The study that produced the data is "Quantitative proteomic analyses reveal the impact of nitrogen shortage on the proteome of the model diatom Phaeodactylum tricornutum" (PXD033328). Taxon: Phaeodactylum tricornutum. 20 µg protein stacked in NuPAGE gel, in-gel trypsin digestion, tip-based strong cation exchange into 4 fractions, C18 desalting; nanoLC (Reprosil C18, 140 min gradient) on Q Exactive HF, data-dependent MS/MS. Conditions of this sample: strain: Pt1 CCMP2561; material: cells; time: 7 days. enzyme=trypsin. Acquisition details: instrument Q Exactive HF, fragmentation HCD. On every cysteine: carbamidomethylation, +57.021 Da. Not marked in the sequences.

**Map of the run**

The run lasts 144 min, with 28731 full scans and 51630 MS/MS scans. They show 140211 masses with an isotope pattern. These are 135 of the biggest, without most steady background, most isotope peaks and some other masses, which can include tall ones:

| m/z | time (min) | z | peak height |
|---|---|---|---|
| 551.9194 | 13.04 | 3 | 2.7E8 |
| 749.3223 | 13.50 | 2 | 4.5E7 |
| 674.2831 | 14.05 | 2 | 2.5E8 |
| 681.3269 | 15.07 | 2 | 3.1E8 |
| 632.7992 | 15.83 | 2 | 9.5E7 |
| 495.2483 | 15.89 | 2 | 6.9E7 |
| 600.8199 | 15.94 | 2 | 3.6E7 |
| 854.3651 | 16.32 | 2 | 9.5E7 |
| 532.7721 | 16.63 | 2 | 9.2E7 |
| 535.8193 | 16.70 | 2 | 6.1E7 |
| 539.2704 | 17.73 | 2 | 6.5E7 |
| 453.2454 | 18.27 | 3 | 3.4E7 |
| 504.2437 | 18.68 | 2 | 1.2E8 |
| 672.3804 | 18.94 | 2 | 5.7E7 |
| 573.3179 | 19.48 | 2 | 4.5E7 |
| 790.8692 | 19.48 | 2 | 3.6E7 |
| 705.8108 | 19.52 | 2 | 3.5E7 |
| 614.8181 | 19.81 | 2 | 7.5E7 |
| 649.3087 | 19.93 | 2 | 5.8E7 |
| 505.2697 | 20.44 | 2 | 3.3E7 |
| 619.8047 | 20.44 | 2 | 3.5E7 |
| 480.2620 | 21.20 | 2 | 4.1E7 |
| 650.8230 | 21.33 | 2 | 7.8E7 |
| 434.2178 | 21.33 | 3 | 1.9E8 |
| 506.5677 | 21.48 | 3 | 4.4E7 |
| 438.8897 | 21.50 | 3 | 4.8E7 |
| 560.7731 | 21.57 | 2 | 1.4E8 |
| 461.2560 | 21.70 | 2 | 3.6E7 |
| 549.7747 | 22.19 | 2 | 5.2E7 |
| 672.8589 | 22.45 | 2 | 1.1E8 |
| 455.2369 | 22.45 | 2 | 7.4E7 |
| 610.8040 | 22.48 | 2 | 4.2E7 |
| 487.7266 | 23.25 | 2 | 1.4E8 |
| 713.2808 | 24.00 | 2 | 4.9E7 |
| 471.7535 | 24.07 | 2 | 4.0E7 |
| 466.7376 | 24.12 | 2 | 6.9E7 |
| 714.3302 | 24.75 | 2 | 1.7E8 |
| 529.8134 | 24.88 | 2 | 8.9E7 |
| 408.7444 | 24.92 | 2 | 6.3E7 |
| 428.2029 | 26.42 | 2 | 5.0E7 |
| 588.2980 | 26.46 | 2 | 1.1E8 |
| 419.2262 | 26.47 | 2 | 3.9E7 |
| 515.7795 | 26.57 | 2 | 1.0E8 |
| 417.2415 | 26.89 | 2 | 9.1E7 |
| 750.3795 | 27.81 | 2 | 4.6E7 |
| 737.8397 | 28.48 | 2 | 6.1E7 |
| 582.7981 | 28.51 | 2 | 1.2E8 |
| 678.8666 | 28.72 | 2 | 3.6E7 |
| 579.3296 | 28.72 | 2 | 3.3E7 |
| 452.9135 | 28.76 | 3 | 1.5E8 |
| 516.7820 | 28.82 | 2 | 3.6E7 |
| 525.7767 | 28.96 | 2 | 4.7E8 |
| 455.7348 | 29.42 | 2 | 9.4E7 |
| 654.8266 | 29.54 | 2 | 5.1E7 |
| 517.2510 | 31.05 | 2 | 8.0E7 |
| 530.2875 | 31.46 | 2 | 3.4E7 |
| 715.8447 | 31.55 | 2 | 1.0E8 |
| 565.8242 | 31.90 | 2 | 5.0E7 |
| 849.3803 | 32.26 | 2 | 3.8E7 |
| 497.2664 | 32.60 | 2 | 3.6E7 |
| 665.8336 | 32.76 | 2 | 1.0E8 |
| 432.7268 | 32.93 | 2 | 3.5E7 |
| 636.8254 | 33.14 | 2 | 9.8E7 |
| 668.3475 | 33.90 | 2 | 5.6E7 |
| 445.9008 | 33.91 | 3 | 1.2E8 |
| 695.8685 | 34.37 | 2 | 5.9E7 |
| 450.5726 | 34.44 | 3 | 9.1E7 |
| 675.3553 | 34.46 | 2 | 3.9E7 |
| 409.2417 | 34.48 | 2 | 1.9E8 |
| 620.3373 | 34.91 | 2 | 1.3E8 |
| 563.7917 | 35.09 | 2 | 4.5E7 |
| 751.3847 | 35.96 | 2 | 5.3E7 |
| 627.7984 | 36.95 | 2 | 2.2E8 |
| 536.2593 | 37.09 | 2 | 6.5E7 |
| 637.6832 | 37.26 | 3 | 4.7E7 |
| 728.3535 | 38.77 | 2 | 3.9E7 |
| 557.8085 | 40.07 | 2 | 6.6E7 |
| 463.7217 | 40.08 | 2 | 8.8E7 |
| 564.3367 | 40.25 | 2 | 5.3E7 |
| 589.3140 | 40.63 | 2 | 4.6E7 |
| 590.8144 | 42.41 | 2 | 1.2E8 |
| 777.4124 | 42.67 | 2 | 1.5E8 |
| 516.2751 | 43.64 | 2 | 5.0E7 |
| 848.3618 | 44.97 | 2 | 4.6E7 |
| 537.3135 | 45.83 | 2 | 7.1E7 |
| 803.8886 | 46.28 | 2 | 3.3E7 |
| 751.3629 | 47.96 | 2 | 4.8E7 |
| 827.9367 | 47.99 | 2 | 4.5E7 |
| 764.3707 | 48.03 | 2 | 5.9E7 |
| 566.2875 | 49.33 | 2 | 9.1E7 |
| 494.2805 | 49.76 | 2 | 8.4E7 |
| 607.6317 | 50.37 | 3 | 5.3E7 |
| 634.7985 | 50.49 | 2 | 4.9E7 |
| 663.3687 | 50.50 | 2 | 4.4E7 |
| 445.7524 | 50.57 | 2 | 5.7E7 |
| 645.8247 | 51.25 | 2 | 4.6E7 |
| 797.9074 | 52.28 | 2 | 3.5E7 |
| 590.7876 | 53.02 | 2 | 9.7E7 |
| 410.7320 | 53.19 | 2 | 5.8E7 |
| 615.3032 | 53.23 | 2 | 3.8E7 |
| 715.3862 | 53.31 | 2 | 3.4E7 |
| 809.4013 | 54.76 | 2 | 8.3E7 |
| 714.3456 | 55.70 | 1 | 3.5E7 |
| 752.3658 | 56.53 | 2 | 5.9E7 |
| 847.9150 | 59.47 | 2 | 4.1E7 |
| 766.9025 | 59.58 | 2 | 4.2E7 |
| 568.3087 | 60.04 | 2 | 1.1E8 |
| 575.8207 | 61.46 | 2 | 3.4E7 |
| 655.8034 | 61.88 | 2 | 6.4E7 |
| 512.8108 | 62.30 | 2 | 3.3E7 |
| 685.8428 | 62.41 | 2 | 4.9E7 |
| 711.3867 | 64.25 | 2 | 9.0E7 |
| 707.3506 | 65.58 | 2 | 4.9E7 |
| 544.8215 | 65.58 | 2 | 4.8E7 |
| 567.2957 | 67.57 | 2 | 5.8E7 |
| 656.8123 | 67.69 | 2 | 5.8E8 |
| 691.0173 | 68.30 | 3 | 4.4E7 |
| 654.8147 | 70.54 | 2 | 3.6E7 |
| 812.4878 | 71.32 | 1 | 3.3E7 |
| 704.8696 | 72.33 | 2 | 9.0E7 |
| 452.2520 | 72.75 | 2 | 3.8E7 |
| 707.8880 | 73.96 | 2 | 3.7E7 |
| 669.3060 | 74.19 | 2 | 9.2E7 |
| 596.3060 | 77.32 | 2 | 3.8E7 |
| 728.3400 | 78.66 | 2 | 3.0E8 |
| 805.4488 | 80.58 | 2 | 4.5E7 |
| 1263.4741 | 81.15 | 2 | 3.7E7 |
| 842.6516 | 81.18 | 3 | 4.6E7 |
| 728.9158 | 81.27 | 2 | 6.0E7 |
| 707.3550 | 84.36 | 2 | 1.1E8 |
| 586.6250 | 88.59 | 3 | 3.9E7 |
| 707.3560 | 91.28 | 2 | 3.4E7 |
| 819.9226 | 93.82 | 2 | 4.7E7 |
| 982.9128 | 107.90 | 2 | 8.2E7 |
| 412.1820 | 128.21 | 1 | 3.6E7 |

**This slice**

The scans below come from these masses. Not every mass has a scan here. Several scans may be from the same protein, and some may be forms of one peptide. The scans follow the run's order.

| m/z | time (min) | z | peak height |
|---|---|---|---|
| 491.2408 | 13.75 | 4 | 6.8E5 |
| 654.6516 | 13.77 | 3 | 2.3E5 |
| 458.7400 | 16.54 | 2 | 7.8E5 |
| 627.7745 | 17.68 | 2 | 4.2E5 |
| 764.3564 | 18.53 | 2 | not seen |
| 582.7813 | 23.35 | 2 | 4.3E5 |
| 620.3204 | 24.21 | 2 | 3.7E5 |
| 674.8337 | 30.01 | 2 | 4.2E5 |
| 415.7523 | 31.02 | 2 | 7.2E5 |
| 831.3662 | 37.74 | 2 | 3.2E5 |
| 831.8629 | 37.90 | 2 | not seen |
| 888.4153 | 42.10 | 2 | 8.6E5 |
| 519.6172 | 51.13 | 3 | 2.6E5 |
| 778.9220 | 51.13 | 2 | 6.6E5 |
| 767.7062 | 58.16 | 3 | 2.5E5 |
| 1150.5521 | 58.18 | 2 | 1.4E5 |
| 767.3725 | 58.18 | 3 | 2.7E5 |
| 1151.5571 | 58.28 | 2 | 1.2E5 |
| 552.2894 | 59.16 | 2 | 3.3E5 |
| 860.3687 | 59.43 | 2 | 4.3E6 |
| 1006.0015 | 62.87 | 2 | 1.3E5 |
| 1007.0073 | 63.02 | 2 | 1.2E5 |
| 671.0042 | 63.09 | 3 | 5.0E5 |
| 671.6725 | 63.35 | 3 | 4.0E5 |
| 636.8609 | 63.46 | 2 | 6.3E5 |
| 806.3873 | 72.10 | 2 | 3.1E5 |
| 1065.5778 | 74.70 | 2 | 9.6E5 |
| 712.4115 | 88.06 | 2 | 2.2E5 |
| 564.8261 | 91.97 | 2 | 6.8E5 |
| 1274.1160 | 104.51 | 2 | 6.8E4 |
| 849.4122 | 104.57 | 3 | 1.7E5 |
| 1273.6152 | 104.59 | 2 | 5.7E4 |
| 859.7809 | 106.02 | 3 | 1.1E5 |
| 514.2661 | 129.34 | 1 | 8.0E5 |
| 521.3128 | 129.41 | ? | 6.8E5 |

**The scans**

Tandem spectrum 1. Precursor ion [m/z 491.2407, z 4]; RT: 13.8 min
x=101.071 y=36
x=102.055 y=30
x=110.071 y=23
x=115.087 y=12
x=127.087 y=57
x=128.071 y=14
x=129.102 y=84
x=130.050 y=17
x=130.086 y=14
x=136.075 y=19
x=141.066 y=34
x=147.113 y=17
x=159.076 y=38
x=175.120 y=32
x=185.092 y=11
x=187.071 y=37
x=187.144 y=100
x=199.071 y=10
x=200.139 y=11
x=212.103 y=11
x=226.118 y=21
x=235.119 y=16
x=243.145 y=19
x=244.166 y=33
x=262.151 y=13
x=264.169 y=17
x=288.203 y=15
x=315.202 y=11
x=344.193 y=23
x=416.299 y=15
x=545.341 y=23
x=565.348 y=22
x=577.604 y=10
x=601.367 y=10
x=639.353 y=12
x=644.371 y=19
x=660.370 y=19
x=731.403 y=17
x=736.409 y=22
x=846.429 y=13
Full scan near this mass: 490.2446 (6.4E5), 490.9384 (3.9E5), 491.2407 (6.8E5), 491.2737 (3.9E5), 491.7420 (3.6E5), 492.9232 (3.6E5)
Candidate: TLQEGGKTDGEDADEKIR
Confidence: probable
Protein: Uncharacterized protein (PTTT1_LOCUS15536, A0A8J9X274)
Peak identities: a2 = 187.14 | Imm-Q = 101.07 | y1 = 175.12 | Imm-E = 102.06 | int. GGKT = 344.19 | y4 = 545.34 | int. GGK = 243.15 | y5 = 660.37 | y4-H2O++ = 264.17 | y6 = 731.40 | y3 = 416.30 | y2 = 288.20 | y7 = 846.43 | a3 = 315.20 | y3-NH3++ = 200.14

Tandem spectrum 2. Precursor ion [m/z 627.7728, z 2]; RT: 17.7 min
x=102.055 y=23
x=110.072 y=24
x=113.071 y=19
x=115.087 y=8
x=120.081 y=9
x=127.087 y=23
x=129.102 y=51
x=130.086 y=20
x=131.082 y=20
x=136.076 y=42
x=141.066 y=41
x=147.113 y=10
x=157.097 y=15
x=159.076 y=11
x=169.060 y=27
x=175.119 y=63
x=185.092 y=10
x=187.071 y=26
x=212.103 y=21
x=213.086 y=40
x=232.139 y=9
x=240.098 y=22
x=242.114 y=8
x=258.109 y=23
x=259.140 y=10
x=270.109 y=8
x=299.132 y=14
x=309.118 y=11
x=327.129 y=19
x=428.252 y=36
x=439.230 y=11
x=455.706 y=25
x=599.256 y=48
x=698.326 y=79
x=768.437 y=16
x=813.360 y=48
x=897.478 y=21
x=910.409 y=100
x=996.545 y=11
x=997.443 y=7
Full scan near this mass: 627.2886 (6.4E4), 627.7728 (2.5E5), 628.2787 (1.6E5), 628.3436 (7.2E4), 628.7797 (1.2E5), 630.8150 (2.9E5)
Candidate: EGASPDVCYTR
Confidence: confident
Protein: PCFS4-like zinc finger domain-containing protein (PTTT1_LOCUS24163, A0A8J9TD76)
Peak identities: y7 = 910.41 | y5 = 698.33 | y1 = 175.12 | y4 = 599.26 | y6 = 813.36 | Imm-Y = 136.08 | int. PD = 213.09 | b2-H2O = 169.06 | b2 = 187.07 | y7++ = 455.71 | a1 = 102.06 | b3 = 258.11 | b3-H2O = 240.10 | b4-H2O = 327.13 | int. SP-CO = 157.10 | y3 = 439.23 | a2 = 159.08 | int. SP = 185.09 | y2-NH3 = 259.14 | y8 = 997.44

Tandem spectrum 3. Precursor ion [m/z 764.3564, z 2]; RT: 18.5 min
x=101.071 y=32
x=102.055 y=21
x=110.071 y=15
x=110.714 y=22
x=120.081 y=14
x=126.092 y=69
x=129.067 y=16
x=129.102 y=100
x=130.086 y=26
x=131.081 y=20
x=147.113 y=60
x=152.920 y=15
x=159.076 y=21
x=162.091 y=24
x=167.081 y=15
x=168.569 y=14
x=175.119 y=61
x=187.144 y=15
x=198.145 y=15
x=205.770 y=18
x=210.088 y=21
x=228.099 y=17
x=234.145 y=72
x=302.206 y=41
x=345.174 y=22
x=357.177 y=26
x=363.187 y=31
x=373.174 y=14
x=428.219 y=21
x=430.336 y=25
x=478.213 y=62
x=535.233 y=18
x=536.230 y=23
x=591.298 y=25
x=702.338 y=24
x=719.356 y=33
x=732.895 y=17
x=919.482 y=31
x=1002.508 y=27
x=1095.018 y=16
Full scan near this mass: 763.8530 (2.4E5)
Candidate: ASSSQM[+15.9949]SLQIDESK as its M+1 isotope
Confidence: confident
Protein: Uncharacterized protein (PTTT1_LOCUS15536, A0A8J9X274)
Peak identities: y1-H2O = 129.10 | y2 = 234.15 | y4 = 478.21 | y1 = 147.11 | y6 = 719.36 | Imm-Q = 101.07 | y3 = 363.19 | y9-CH4SO = 1002.51 | y1-NH3 = 130.09 | int. QID = 357.18 | y5 = 591.30 | y3-H2O = 345.17 | Imm-E = 102.06 | b2 = 159.08 | a2 = 131.08 | b3-H2O = 228.10

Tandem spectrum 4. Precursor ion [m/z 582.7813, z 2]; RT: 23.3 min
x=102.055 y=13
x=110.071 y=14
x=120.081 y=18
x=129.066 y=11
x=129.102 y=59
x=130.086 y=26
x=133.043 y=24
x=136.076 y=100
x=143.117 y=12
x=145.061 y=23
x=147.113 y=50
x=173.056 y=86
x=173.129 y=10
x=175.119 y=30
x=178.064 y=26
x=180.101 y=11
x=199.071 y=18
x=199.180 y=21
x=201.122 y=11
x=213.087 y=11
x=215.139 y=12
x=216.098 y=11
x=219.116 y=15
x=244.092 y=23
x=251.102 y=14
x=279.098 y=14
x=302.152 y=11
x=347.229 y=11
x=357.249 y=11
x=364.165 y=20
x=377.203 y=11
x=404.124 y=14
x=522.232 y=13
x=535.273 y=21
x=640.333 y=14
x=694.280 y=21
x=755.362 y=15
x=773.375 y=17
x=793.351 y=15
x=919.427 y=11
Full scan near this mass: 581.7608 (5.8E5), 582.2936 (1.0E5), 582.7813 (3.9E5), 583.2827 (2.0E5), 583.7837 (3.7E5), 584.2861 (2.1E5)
Candidate: CQDLISATEK
Confidence: probable
Protein: Uncharacterized protein (PHATRDRAFT_50512, B7GEC0)
Peak identities: y1-H2O = 129.10 | y1 = 147.11 | y1-NH3 = 130.09 | a1 = 133.04 | y5 = 535.27 | b3 = 404.12 | Imm-E = 102.06 | y3 = 377.20

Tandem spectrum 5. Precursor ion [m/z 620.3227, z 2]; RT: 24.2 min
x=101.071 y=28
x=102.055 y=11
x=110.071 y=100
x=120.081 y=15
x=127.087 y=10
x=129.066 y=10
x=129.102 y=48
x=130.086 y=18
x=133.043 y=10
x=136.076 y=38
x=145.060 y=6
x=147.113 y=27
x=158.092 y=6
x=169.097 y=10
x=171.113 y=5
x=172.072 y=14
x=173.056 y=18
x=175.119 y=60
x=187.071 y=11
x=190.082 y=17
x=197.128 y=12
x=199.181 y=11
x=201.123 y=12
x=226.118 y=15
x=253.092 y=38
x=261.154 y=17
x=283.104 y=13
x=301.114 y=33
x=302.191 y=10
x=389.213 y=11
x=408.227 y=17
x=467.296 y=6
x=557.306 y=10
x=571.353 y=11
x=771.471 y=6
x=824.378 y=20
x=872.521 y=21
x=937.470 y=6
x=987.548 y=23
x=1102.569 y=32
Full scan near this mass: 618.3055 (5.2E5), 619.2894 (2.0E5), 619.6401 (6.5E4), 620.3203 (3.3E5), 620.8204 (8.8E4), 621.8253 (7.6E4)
Candidate: HDDTSISPVIR
Confidence: confident
Protein: Uncharacterized protein (PHATRDRAFT_50512, B7GEC0)
Peak identities: Imm-H = 110.07 | y1 = 175.12 | b2 = 253.09 | y10 = 1102.57 | y9 = 987.55 | y8 = 872.52 | y5 = 571.35 | y7 = 771.47 | y1-NH3 = 158.09 | y4-NH3 = 467.30

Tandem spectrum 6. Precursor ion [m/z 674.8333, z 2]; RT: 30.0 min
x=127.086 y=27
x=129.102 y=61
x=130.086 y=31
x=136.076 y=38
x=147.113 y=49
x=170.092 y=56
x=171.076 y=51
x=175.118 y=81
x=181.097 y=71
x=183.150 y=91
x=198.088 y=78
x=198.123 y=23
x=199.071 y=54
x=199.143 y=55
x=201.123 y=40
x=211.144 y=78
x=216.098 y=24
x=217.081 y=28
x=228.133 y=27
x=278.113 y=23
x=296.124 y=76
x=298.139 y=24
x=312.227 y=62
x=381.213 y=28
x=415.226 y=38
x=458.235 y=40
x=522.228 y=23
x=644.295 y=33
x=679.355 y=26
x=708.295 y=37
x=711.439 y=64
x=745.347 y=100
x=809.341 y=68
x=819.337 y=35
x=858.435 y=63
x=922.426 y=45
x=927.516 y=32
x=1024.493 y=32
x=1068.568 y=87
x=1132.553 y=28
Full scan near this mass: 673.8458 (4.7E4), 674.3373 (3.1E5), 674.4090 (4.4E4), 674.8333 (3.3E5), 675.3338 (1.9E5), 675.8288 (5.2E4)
Candidate: QSPLLTADEM[+15.9949]AR as its M+1 isotope
Confidence: confident
Protein: 2-phosphoglycerate dehydratase (PHATRDRAFT_42962, B7FQ57)
Peak identities: y7-CH4SO = 745.35 | y10-CH4SO = 1068.57 | y1 = 175.12 | b2-H2O = 198.09 | b3-NH3 = 296.12 | y7 = 809.34 | b2-NH3 = 199.07 | y8 = 922.43 | y4-CH4SO = 458.24 | y6 = 708.30 | y6-CH4SO = 644.30 | y10 = 1132.55 | b2 = 216.10 | y4 = 522.23

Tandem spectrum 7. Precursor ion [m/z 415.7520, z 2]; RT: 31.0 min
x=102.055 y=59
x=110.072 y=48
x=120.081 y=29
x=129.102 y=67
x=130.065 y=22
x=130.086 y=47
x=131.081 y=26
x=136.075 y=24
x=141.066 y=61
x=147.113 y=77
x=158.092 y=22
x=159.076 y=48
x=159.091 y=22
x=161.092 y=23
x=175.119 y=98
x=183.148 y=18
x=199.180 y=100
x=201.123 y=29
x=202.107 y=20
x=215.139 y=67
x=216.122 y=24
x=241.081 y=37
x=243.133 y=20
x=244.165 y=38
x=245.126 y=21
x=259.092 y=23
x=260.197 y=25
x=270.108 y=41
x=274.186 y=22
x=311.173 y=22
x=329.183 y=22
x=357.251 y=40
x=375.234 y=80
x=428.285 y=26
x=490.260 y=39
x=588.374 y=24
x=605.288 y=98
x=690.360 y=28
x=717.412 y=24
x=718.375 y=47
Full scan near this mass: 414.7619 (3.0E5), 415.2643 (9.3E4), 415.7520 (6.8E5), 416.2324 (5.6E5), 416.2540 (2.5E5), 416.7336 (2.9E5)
Candidate: LEINTLK
Confidence: likely
Protein: Uncharacterized protein (PTTT1_LOCUS15536, A0A8J9X274), if the peptide is right
Peak identities: y1 = 147.11 | a2 = 215.14 | y1-H2O = 129.10 | Imm-E = 102.06 | y1-NH3 = 130.09 | y2 = 260.20 | y5 = 588.37 | y6 = 717.41 | b2 = 243.13

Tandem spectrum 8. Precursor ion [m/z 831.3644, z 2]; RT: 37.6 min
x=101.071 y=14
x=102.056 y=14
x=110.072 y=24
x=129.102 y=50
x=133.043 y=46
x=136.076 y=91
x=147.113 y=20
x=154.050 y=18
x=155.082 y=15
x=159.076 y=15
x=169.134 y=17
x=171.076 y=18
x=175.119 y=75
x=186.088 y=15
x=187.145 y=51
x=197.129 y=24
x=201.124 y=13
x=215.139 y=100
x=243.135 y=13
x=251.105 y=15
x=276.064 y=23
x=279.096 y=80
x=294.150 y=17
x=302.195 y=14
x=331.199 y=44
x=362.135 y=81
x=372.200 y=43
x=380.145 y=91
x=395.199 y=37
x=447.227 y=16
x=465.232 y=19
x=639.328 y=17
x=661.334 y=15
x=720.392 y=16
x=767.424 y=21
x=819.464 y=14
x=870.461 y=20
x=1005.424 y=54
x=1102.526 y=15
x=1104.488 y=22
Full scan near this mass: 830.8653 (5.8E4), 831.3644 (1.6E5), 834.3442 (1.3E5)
Candidate: YDTIVGDGDCGITM[+15.9949]K as its M+1 isotope
Confidence: likely
Protein: 2-phosphoglycerate dehydratase (PHATRDRAFT_42962, B7FQ57), if the peptide is right
Peak identities: b3 = 380.15 | Imm-Y = 136.08 | b3-H2O = 362.14 | b2 = 279.10 | y10-CH4SO = 1005.42 | y1-H2O = 129.10 | Imm-C(cam) = 133.04 | y3-CH4SO = 331.20 | y3 = 395.20 | y1 = 147.11 | y2 = 294.15 | a2 = 251.11 | y6-CH4SO = 661.33

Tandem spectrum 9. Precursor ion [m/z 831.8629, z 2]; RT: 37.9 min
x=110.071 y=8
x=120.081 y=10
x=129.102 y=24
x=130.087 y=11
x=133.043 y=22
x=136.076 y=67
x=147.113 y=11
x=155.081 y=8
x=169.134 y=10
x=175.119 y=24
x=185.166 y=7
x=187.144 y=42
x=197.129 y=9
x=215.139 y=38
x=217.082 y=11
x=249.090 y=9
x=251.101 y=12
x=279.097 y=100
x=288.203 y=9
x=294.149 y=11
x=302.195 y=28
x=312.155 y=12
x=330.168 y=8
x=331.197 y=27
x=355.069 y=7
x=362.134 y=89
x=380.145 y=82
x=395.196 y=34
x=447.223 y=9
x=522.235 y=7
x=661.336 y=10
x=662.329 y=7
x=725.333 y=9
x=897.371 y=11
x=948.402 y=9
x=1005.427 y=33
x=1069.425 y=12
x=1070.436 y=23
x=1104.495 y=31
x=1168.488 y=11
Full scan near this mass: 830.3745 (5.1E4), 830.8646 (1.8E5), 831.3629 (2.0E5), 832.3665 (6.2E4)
Candidate: YDTIVGDGDCGITM[+15.9949]K as its M+2 isotope
Confidence: confident
Protein: 2-phosphoglycerate dehydratase (PHATRDRAFT_42962, B7FQ57)
Peak identities: b2 = 279.10 | b3-H2O = 362.13 | b3 = 380.15 | Imm-Y = 136.08 | int. TI-CO = 187.14 | int. TI = 215.14 | y3 = 395.20 | y10-CH4SO = 1005.43 | y11-CH4SO = 1104.50 | y3-CH4SO = 331.20 | y1-H2O = 129.10 | y10 isotope = 1070.44 | Imm-C(cam) = 133.04 | y10 = 1069.43 | int. DTI-H2O = 312.16 | a2 = 251.10 | y2 = 294.15 | int. DT = 217.08 | y1 = 147.11 | y11 = 1168.49 | y1-NH3 = 130.09 | y8 = 897.37 | y6-CH4SO = 661.34 | y6 = 725.33 | int. TM[+15.9949] = 249.09 | int. TI-H2O = 197.13 | y9-CH4SO = 948.40 | int. DTI = 330.17

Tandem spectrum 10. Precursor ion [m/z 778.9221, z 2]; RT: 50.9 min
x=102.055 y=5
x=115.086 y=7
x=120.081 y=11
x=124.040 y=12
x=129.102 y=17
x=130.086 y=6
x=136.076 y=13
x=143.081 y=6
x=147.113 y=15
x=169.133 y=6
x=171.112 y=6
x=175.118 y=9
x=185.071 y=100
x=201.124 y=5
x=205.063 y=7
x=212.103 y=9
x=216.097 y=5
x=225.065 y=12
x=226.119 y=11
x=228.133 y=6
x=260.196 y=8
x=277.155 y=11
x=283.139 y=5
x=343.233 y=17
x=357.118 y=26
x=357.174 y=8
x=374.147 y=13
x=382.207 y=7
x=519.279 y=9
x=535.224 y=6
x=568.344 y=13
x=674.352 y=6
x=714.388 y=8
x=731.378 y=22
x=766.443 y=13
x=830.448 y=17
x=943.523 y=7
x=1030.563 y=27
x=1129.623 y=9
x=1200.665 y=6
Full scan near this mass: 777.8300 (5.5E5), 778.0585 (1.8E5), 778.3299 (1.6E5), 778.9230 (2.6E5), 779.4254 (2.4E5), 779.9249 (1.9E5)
Candidate: AGVEAVSLVGGAQVGSR
Confidence: confident
Protein: 2-phosphoglycerate dehydratase (PHATRDRAFT_42962, B7FQ57)
Peak identities: y11 = 1030.56 | y8 = 731.38 | y9 = 830.45 | y1 = 175.12 | y12 = 1129.62 | b4 = 357.17 | y10 = 943.52 | y7 = 674.35 | b3 = 228.13 | y13 = 1200.67 | Imm-E = 102.06

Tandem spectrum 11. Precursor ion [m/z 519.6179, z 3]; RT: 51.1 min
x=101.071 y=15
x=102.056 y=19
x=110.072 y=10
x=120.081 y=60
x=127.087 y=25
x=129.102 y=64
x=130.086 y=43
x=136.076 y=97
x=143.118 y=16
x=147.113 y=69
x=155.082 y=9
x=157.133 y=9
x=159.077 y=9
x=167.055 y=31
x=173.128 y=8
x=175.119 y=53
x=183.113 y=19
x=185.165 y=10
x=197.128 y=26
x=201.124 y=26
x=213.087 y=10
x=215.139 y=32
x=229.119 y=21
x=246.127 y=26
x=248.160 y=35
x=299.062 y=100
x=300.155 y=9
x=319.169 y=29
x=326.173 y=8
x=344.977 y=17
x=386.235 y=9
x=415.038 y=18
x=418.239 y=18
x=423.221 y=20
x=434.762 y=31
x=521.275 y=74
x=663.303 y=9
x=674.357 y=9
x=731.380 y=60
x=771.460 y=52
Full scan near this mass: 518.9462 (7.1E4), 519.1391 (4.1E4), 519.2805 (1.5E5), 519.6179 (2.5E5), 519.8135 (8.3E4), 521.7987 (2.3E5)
The same neutral mass as scan 10, in a different charge state and at about the same time. Shared peaks include that scan's y1, y7 and y8.
Candidate: AGVEAVSLVGGAQVGSR
Confidence: probable
Protein: 2-phosphoglycerate dehydratase (PHATRDRAFT_42962, B7FQ57)
Peak identities: y8 = 731.38 | y1 = 175.12 | y3 = 319.17 | Imm-E = 102.06 | y4 = 418.24 | a2 = 101.07 | y7 = 674.36

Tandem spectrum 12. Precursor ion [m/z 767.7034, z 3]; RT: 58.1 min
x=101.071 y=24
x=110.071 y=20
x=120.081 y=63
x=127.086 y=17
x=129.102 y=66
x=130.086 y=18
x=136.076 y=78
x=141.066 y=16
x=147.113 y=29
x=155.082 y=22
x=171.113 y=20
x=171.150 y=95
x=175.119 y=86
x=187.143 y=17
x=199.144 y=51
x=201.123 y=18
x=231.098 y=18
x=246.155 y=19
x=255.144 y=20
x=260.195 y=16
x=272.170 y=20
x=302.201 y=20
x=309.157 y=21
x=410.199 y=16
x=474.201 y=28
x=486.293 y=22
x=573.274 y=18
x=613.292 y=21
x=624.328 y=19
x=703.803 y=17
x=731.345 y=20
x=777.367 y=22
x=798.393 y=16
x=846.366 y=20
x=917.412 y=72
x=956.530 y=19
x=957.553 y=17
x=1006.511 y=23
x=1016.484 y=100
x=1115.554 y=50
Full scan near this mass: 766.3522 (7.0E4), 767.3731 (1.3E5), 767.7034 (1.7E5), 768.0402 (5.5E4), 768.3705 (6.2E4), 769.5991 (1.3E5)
Candidate: ANQEGIPTQM[+15.9949]VVVADDCALPR as its M+1 isotope
Confidence: probable
Protein: 2-phosphoglycerate dehydratase (PHATRDRAFT_42962, B7FQ57)
Peak identities: y9 = 1016.48 | y1 = 175.12 | y8 = 917.41 | y10 = 1115.55 | int. PTQM[+15.9949] = 474.20 | Imm-Q = 101.07 | b6 = 613.29 | y6 = 731.35 | y2-NH3 = 255.14 | y7 = 846.37 | y2 = 272.17

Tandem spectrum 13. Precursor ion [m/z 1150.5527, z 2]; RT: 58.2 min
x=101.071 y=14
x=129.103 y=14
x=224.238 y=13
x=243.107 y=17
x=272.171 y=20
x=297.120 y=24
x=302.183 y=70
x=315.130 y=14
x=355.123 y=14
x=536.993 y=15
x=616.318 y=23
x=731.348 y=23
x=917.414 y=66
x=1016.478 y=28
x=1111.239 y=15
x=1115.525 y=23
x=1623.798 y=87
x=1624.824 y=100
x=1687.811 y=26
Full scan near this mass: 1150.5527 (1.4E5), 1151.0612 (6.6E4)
Candidate: ANQEGIPTQM[+15.9949]VVVADDCALPR
Confidence: probable
Protein: 2-phosphoglycerate dehydratase (PHATRDRAFT_42962, B7FQ57)
Peak identities: y8 = 917.41 | y9 = 1016.48 | y15 = 1687.81 | b3-NH3 = 297.12 | y6 = 731.35 | y5 = 616.32 | y2 = 272.17 | Imm-Q = 101.07 | int. QEG = 315.13

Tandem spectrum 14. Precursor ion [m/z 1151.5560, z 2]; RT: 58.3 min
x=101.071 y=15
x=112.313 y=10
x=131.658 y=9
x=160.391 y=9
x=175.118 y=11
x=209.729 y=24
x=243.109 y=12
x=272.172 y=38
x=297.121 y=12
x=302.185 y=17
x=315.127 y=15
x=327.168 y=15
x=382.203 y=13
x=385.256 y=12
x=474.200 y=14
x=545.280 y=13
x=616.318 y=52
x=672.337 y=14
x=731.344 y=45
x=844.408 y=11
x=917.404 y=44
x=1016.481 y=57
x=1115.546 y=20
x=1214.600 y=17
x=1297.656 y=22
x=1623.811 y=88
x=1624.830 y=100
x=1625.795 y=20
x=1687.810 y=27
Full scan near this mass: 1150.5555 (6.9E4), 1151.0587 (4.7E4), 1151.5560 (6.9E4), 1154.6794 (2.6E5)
Candidate: ANQEGIPTQM[+15.9949]VVVADDCALPR as its M+2 isotope
Confidence: possible
Not ruled out: AN[+0.9840]QEGIPTQM[+15.9949]VVVADDCALPR as its M+1 isotope - unlikely
Protein: 2-phosphoglycerate dehydratase (PHATRDRAFT_42962, B7FQ57)
Peak identities (top candidate): y15-CH4SO = 1623.81 | y9 = 1016.48 | y5 = 616.32 | y6 = 731.34 | y8 = 917.40 | y2 = 272.17 | y15 = 1687.81 | y12-CH4SO = 1297.66 | y10 = 1115.55 | y11 = 1214.60 | int. QEG = 315.13 | Imm-Q = 101.07 | int. PTQ = 327.17 | y12-H2O++ = 672.34 | int. PTQM[+15.9949] = 474.20 | b3-NH3 = 297.12 | int. NQ = 243.11 | y3 = 385.26 | y15++ = 844.41 | y1 = 175.12

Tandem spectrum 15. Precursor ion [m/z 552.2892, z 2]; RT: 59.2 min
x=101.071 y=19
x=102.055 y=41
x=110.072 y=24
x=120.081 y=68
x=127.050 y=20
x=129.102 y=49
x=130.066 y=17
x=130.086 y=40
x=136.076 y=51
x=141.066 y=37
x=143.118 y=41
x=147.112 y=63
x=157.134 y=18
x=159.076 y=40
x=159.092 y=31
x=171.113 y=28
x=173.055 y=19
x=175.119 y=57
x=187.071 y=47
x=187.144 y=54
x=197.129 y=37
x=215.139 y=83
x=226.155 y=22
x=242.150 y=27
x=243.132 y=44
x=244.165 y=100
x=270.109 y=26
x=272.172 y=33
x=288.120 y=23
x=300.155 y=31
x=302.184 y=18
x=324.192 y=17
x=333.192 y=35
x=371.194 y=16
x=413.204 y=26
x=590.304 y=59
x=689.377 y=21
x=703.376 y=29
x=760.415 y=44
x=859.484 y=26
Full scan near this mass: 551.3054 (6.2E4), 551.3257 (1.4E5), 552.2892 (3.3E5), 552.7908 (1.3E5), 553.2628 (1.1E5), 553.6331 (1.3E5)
Candidate: GETLLEQWK
Confidence: probable
Protein: Uncharacterized protein (PHATRDRAFT_50512, B7GEC0)
Peak identities: y1 = 147.11 | y1-H2O = 129.10 | b2 = 187.07 | Imm-E = 102.06 | a2 = 159.08 | y1-NH3 = 130.09 | y2 = 333.19 | Imm-W = 159.09 | y5 = 703.38 | b3-H2O = 270.11 | b3 = 288.12 | Imm-Q = 101.07 | int. LEQ = 371.19

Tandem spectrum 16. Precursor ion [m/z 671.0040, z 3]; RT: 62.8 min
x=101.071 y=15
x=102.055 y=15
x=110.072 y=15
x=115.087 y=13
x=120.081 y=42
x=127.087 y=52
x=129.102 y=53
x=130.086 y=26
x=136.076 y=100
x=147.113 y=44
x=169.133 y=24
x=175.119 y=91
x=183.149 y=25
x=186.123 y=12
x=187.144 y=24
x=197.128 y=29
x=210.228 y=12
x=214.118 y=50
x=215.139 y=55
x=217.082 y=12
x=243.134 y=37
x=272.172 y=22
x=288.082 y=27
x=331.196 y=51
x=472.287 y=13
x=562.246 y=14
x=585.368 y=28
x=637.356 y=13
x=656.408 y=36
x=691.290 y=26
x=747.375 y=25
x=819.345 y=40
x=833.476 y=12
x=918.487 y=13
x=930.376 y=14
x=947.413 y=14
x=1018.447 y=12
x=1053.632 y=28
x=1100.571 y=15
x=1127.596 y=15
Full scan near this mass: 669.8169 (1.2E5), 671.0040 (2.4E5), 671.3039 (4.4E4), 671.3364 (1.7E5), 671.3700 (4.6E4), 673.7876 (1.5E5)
Candidate: LPPSLLETAAAQQEEEER
Confidence: probable
Protein: U6 snRNA-associated Sm-like protein LSm4 (LSM4, A0A8J9X3G7)
Peak identities: y1 = 175.12 | int. AAA = 214.12 | y6 = 819.35 | y5 = 691.29 | a2 = 183.15 | Imm-Q = 101.07 | Imm-E = 102.06 | y7-NH3 = 930.38 | y7 = 947.41 | y4 = 562.25 | int. PPSLLE = 637.36 | b8-H2O = 833.48 | y8 = 1018.45

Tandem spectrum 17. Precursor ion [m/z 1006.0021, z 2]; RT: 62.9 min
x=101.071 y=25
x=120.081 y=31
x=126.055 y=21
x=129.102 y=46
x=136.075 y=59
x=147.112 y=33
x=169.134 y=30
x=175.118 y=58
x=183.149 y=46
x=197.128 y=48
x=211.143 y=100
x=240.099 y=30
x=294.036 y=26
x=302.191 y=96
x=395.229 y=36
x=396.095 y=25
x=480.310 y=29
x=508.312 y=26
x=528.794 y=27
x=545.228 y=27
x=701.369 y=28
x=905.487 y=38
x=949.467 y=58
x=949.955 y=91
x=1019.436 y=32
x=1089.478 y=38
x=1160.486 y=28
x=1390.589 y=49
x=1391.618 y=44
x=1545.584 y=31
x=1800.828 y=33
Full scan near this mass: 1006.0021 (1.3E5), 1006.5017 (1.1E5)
Candidate: LPPSLLETAAAQQEEEER
Confidence: probable
Protein: U6 snRNA-associated Sm-like protein LSm4 (LSM4, A0A8J9X3G7)
Peak identities: b2 = 211.14 | y1 = 175.12 | y17++ = 949.47 | y12 = 1390.59 | a2 = 183.15 | y9 = 1089.48 | b4 = 395.23 | y16 = 1800.83 | y4-NH3 = 545.23 | b5 = 508.31 | Imm-Q = 101.07

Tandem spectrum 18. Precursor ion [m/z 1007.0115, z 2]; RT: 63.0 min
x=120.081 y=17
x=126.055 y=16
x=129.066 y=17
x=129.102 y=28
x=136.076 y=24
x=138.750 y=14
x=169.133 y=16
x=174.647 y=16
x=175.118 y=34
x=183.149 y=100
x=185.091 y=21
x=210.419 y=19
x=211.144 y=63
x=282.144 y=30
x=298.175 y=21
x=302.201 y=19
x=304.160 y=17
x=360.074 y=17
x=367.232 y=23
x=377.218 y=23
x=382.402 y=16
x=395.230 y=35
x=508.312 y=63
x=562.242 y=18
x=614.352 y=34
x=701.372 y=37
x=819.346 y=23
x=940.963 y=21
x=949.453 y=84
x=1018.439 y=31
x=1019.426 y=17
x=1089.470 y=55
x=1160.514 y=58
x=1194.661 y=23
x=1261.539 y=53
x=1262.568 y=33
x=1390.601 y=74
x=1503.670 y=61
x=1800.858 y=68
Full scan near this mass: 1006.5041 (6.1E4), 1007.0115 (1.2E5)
Candidate: LPPSLLETAAAQQEEEER as its M+2 isotope
Confidence: confident
Protein: U6 snRNA-associated Sm-like protein LSm4 (LSM4, A0A8J9X3G7)
Peak identities: a2 = 183.15 | y17++ = 949.45 | y12 = 1390.60 | y16 = 1800.86 | b2 = 211.14 | b5 = 508.31 | y13 = 1503.67 | y10 = 1160.51 | y9 = 1089.47 | b4 = 395.23 | y1 = 175.12 | y8 = 1018.44 | int. PPS = 282.14 | a4 = 367.23 | y6 = 819.35 | b4-H2O = 377.22 | int. PSL = 298.18 | int. PS = 185.09 | y4 = 562.24 | y2 = 304.16

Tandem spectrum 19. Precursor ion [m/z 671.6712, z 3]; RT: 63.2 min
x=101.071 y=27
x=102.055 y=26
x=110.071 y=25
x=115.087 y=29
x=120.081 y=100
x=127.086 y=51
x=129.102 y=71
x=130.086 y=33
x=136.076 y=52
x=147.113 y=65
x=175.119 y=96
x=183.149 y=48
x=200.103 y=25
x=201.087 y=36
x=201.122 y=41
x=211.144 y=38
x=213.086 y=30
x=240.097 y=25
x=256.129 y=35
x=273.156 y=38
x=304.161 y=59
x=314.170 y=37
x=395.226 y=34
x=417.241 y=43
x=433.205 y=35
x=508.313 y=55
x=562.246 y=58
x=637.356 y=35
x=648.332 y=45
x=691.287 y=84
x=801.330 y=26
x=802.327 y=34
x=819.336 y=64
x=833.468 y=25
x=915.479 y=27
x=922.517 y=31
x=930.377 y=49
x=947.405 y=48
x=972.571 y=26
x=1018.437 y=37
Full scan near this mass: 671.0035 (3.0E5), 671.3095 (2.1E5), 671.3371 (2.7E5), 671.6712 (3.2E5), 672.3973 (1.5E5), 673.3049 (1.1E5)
Candidate: LPPSLLETAAAQQEEEER as its M+2 isotope
Confidence: confident
Protein: U6 snRNA-associated Sm-like protein LSm4 (LSM4, A0A8J9X3G7)
Peak identities: y1 = 175.12 | y5 = 691.29 | y2 = 304.16 | y4 = 562.25 | b5 = 508.31 | y7-NH3 = 930.38 | a2 = 183.15 | y7 = 947.41 | int. SL = 201.12 | b2 = 211.14 | y8 = 1018.44 | int. PPSLLE = 637.36 | y3 = 433.21 | y6-NH3 = 802.33 | b4 = 395.23 | b9 = 922.52 | Imm-Q = 101.07 | y6-H2O = 801.33 | Imm-E = 102.06 | int. AQ = 200.10 | b8-H2O = 833.47

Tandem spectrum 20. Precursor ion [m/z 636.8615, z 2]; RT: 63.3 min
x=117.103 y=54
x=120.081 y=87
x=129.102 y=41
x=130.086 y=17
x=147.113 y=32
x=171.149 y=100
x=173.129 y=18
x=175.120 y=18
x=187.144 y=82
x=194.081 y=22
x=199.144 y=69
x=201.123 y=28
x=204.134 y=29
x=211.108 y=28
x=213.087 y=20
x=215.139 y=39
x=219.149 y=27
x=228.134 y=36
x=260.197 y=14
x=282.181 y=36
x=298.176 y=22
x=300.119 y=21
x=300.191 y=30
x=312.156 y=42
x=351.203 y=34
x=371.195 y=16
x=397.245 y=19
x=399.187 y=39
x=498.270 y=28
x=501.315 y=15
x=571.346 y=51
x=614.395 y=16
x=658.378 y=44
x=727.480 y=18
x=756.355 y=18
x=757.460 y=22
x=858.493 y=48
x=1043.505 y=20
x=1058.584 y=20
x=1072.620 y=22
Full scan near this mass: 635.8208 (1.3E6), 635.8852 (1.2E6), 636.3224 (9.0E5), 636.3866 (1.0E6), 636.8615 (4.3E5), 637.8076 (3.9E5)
Candidate: ITTDDLLIVNR
Confidence: confident
Protein: Large ribosomal subunit protein bL21m (PTTT1_LOCUS43580, A0A8J9T413)
Peak identities: a2 = 187.14 | b2 = 215.14 | b3-H2O = 298.18 | y9 = 1058.58 | y6 = 727.48 | y1 = 175.12 | y5 = 614.40 | y4 = 501.32

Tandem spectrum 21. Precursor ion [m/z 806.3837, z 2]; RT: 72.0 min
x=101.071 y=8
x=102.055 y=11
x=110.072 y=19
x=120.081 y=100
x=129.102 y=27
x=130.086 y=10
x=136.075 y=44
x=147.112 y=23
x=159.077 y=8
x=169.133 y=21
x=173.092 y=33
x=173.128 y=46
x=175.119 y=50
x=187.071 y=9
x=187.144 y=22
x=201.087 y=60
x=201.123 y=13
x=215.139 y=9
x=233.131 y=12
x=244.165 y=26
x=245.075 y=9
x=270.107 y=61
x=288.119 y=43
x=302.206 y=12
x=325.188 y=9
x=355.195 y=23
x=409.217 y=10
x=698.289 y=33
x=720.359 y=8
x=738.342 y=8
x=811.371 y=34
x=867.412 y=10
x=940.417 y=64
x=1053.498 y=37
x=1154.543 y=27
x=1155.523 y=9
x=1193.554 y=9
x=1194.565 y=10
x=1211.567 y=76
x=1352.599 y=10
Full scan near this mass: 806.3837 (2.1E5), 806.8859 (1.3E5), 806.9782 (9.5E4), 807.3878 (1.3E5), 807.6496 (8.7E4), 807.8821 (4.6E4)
Candidate: AESIGTIELCESFR
Confidence: confident
Protein: 2-phosphoglycerate dehydratase (PHATRDRAFT_42962, B7FQ57)
Peak identities: Imm-F = 120.08 | y10 = 1211.57 | y7 = 940.42 | b3-H2O = 270.11 | b2 = 201.09 | y1 = 175.12 | int. SI-CO = 173.13 | b3 = 288.12 | y8 = 1053.50 | y6 = 811.37 | a2 = 173.09 | y5 = 698.29 | y9 = 1154.54 | int. TI-CO = 187.14 | int. SI = 201.12 | Imm-E = 102.06 | y3 = 409.22 | y10-H2O isotope = 1194.57 | int. TI = 215.14 | y10-H2O = 1193.55 | int. GT = 159.08

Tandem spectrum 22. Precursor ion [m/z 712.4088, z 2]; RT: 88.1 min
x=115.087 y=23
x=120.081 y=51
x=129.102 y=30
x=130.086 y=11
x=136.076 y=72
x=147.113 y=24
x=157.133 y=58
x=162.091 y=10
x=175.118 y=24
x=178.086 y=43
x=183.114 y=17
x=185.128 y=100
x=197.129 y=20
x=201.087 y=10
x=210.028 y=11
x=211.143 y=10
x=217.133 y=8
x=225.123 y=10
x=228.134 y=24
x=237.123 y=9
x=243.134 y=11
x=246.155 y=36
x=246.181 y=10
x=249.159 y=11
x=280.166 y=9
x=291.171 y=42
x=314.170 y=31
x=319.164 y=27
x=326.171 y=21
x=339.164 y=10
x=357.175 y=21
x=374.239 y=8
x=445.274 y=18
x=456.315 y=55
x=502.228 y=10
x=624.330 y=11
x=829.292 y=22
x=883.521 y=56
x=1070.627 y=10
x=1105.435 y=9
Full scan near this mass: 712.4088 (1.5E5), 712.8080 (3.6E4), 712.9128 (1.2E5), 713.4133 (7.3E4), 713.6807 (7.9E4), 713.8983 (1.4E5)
Candidate: LAELNPDLLANIK
Confidence: confident
Protein: PCFS4-like zinc finger domain-containing protein (PTTT1_LOCUS24163, A0A8J9TD76)
Peak identities: b2 = 185.13 | a2 = 157.13 | y8 = 883.52 | b3 = 314.17 | y1-H2O = 129.10 | y1 = 147.11 | int. PDL = 326.17 | int. ELN = 357.18 | y4 = 445.27 | int. PDLLAN = 624.33 | y1-NH3 = 130.09 | int. ELN-H2O = 339.16 | y3 = 374.24

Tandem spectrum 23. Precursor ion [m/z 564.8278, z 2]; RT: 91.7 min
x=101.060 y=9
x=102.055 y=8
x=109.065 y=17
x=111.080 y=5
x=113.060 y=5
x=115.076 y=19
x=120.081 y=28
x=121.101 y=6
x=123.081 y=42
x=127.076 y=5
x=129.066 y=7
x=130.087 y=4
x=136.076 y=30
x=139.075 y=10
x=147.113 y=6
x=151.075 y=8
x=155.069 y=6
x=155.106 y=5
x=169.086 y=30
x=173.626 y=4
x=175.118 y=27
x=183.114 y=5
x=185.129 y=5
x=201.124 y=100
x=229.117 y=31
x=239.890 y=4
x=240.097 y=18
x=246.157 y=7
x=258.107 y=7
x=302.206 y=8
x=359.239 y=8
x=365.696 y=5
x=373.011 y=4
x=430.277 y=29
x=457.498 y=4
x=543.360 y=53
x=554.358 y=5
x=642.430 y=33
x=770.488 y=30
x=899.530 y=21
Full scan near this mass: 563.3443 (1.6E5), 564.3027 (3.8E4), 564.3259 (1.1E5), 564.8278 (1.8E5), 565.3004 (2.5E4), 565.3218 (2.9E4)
Candidate: DLEQVLALAR as its M+1 isotope
Confidence: confident
Protein: 2-phosphoglycerate dehydratase (PHATRDRAFT_42962, B7FQ57)
Peak identities: a2 = 201.12 | y5 = 543.36 | y6 = 642.43 | b2 = 229.12 | y7 = 770.49 | y4 = 430.28 | y1 = 175.12 | y8 = 899.53 | int. EQ-H2O = 240.10 | Imm-E = 102.06 | y3 = 359.24 | y2 = 246.16 | int. EQ = 258.11 | int. LA = 185.13

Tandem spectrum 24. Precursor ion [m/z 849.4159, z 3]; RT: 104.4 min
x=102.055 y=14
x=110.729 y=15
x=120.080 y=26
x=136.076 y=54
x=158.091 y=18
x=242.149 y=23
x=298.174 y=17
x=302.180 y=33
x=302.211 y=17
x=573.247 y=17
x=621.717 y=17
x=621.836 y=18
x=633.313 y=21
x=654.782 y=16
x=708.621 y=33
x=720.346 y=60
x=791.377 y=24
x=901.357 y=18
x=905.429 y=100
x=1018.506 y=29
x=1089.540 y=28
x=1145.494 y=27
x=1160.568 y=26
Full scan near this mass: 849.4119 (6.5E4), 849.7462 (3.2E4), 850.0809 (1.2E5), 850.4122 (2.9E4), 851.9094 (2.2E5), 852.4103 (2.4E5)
Candidate: SPSTLSQEDAELQAAINASLEESR
Confidence: probable
Protein: Uncharacterized protein (PHATRDRAFT_47461, B7G3G2)
Peak identities: y8 = 905.43 | y6 = 720.35 | y9 = 1018.51 | y10 = 1089.54 | b11 = 1145.49 | y11 = 1160.57 | y7 = 791.38 | int. LQ = 242.15 | y5 = 633.31 | y1-NH3 = 158.09 | Imm-E = 102.06

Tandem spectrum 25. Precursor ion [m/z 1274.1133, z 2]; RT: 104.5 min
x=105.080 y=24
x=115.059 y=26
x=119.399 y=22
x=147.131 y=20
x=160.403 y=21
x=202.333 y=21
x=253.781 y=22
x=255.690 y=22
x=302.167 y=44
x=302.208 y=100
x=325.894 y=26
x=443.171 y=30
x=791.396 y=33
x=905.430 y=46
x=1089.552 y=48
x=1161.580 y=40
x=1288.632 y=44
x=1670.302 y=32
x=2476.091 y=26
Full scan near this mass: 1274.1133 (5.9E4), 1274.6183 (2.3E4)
Candidate: SPSTLSQEDAELQAAINASLEESR as its M+1 isotope
Confidence: possible
Protein: Uncharacterized protein (PHATRDRAFT_47461, B7G3G2), if the peptide is right
Peak identities: y10 = 1089.55 | y8 = 905.43 | y12 = 1288.63 | y7 = 791.40

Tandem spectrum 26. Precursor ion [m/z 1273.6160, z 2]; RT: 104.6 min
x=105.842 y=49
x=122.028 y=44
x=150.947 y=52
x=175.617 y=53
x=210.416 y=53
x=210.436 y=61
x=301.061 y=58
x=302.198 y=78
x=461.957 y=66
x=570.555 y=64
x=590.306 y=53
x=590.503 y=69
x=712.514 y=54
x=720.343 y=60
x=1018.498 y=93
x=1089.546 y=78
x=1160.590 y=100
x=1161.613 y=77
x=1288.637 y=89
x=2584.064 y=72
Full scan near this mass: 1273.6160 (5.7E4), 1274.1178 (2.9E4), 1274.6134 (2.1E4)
The same neutral mass as scan 24, at another charge and at about the same time. Recurring here: that scan's y6, y9, y10 and y11.
Candidate: SPSTLSQEDAELQAAINASLEESR
Confidence: possible
Protein: Uncharacterized protein (PHATRDRAFT_47461, B7G3G2), if the peptide is right
Peak identities: y11 = 1160.59 | y9 = 1018.50 | y12 = 1288.64 | y10 = 1089.55 | y6 = 720.34

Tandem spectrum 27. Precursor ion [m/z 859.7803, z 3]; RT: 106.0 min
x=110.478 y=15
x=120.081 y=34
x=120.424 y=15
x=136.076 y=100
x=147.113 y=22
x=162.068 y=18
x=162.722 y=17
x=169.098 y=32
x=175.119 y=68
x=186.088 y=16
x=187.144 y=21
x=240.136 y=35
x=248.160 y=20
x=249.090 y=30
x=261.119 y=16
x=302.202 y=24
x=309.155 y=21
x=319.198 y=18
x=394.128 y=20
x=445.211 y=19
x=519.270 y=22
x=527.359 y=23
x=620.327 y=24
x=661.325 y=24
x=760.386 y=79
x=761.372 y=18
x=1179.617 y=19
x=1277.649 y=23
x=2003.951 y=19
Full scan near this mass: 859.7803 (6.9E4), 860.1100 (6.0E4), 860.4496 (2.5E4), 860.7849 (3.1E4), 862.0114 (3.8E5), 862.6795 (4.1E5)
Candidate: TM[+15.9949]LDALVPAASTLVETQSLTEAATK
Confidence: probable
Protein: 2-phosphoglycerate dehydratase (PHATRDRAFT_42962, B7FQ57)
Peak identities: b7 = 760.39 | int. PAA = 240.14 | b2 = 249.09 | b6 = 661.33 | y6 = 620.33 | y12 = 1277.65 | y5 = 519.27 | y1 = 147.11 | y2 = 248.16 | y3 = 319.20

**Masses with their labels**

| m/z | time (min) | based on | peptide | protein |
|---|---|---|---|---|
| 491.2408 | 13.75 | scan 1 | TLQEGGKTDGEDADEKIR | Uncharacterized protein (A0A8J9X274) |
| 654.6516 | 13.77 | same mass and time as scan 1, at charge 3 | TLQEGGKTDGEDADEKIR | Uncharacterized protein (A0A8J9X274) |
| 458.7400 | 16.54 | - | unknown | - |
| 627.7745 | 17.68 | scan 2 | EGASPDVCYTR | PCFS4-like zinc finger domain-containing protein (A0A8J9TD76) |
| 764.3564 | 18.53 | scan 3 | ASSSQM[+15.9949]SLQIDESK as its M+1 isotope | Uncharacterized protein (A0A8J9X274) |
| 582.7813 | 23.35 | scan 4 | CQDLISATEK | Uncharacterized protein (B7GEC0) |
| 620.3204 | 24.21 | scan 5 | HDDTSISPVIR | Uncharacterized protein (B7GEC0) |
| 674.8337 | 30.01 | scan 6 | QSPLLTADEM[+15.9949]AR as its M+1 isotope | 2-phosphoglycerate dehydratase (B7FQ57) |
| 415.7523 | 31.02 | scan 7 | LEINTLK (uncertain) | Uncharacterized protein (A0A8J9X274), if the peptide is right |
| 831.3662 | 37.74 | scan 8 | YDTIVGDGDCGITM[+15.9949]K as its M+1 isotope (uncertain) | 2-phosphoglycerate dehydratase (B7FQ57), if the peptide is right |
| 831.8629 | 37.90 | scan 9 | YDTIVGDGDCGITM[+15.9949]K as its M+2 isotope | 2-phosphoglycerate dehydratase (B7FQ57) |
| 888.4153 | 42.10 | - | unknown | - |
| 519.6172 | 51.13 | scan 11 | AGVEAVSLVGGAQVGSR | 2-phosphoglycerate dehydratase (B7FQ57) |
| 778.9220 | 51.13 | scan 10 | AGVEAVSLVGGAQVGSR | 2-phosphoglycerate dehydratase (B7FQ57) |
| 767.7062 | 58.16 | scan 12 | ANQEGIPTQM[+15.9949]VVVADDCALPR as its M+1 isotope | 2-phosphoglycerate dehydratase (B7FQ57) |
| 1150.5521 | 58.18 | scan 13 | ANQEGIPTQM[+15.9949]VVVADDCALPR | 2-phosphoglycerate dehydratase (B7FQ57) |
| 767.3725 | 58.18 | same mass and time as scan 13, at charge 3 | ANQEGIPTQM[+15.9949]VVVADDCALPR | 2-phosphoglycerate dehydratase (B7FQ57) |
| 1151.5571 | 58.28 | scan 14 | ANQEGIPTQM[+15.9949]VVVADDCALPR as its M+2 isotope (uncertain) | 2-phosphoglycerate dehydratase (B7FQ57) |
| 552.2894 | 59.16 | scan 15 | GETLLEQWK | Uncharacterized protein (B7GEC0) |
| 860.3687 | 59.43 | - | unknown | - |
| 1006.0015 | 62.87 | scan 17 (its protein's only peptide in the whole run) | LPPSLLETAAAQQEEEER | LSM4 (rests on one peptide) |
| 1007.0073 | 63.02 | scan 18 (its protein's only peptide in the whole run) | LPPSLLETAAAQQEEEER as its M+2 isotope | LSM4 (rests on one peptide) |
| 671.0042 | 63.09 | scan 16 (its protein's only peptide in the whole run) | LPPSLLETAAAQQEEEER | LSM4 (rests on one peptide) |
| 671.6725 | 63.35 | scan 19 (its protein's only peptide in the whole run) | LPPSLLETAAAQQEEEER as its M+2 isotope | LSM4 (rests on one peptide) |
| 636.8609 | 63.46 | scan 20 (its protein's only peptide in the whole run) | ITTDDLLIVNR | Large ribosomal subunit protein bL21m (A0A8J9T413) (rests on one peptide) |
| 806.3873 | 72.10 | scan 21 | AESIGTIELCESFR | 2-phosphoglycerate dehydratase (B7FQ57) |
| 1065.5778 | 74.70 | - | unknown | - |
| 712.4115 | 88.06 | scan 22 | LAELNPDLLANIK | PCFS4-like zinc finger domain-containing protein (A0A8J9TD76) |
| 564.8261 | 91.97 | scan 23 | DLEQVLALAR as its M+1 isotope | 2-phosphoglycerate dehydratase (B7FQ57) |
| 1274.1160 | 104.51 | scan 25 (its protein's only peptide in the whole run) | SPSTLSQEDAELQAAINASLEESR as its M+1 isotope (uncertain) | Uncharacterized protein (B7G3G2), if the peptide is right (rests on one peptide) |
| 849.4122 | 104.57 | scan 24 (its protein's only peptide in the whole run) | SPSTLSQEDAELQAAINASLEESR | Uncharacterized protein (B7G3G2) (rests on one peptide) |
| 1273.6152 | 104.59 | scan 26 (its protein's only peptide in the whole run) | SPSTLSQEDAELQAAINASLEESR (uncertain) | Uncharacterized protein (B7G3G2), if the peptide is right (rests on one peptide) |
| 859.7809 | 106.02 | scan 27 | TM[+15.9949]LDALVPAASTLVETQSLTEAATK | 2-phosphoglycerate dehydratase (B7FQ57) |
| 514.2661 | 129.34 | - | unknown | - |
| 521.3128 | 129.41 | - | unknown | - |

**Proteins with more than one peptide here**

- Scans 1 and 3: 2 peptides of Uncharacterized protein (PTTT1_LOCUS15536, A0A8J9X274). These scans cover residues 581-594 and 694-711 of its 738 residues. Scan 7 may belong here too.
- Scans 2 and 22: 2 peptides of PCFS4-like zinc finger domain-containing protein (PTTT1_LOCUS24163, A0A8J9TD76). These scans cover residues 38-50 and 119-129 of its 381 residues.
- Scans 4, 5 and 15: 3 peptides of Uncharacterized protein (PHATRDRAFT_50512, B7GEC0). These scans cover residues 35-44, 91-99 and 338-348 of its 372 residues.
- Scans 6, 9, 10, 11, 12, 13, 14, 21, 23 and 27: 7 peptides of 2-phosphoglycerate dehydratase (PHATRDRAFT_42962, B7FQ57). These scans cover residues 122-142, 171-180, 227-238, 412-426 and 483-538 of its 577 residues. Scan 8 may belong here too.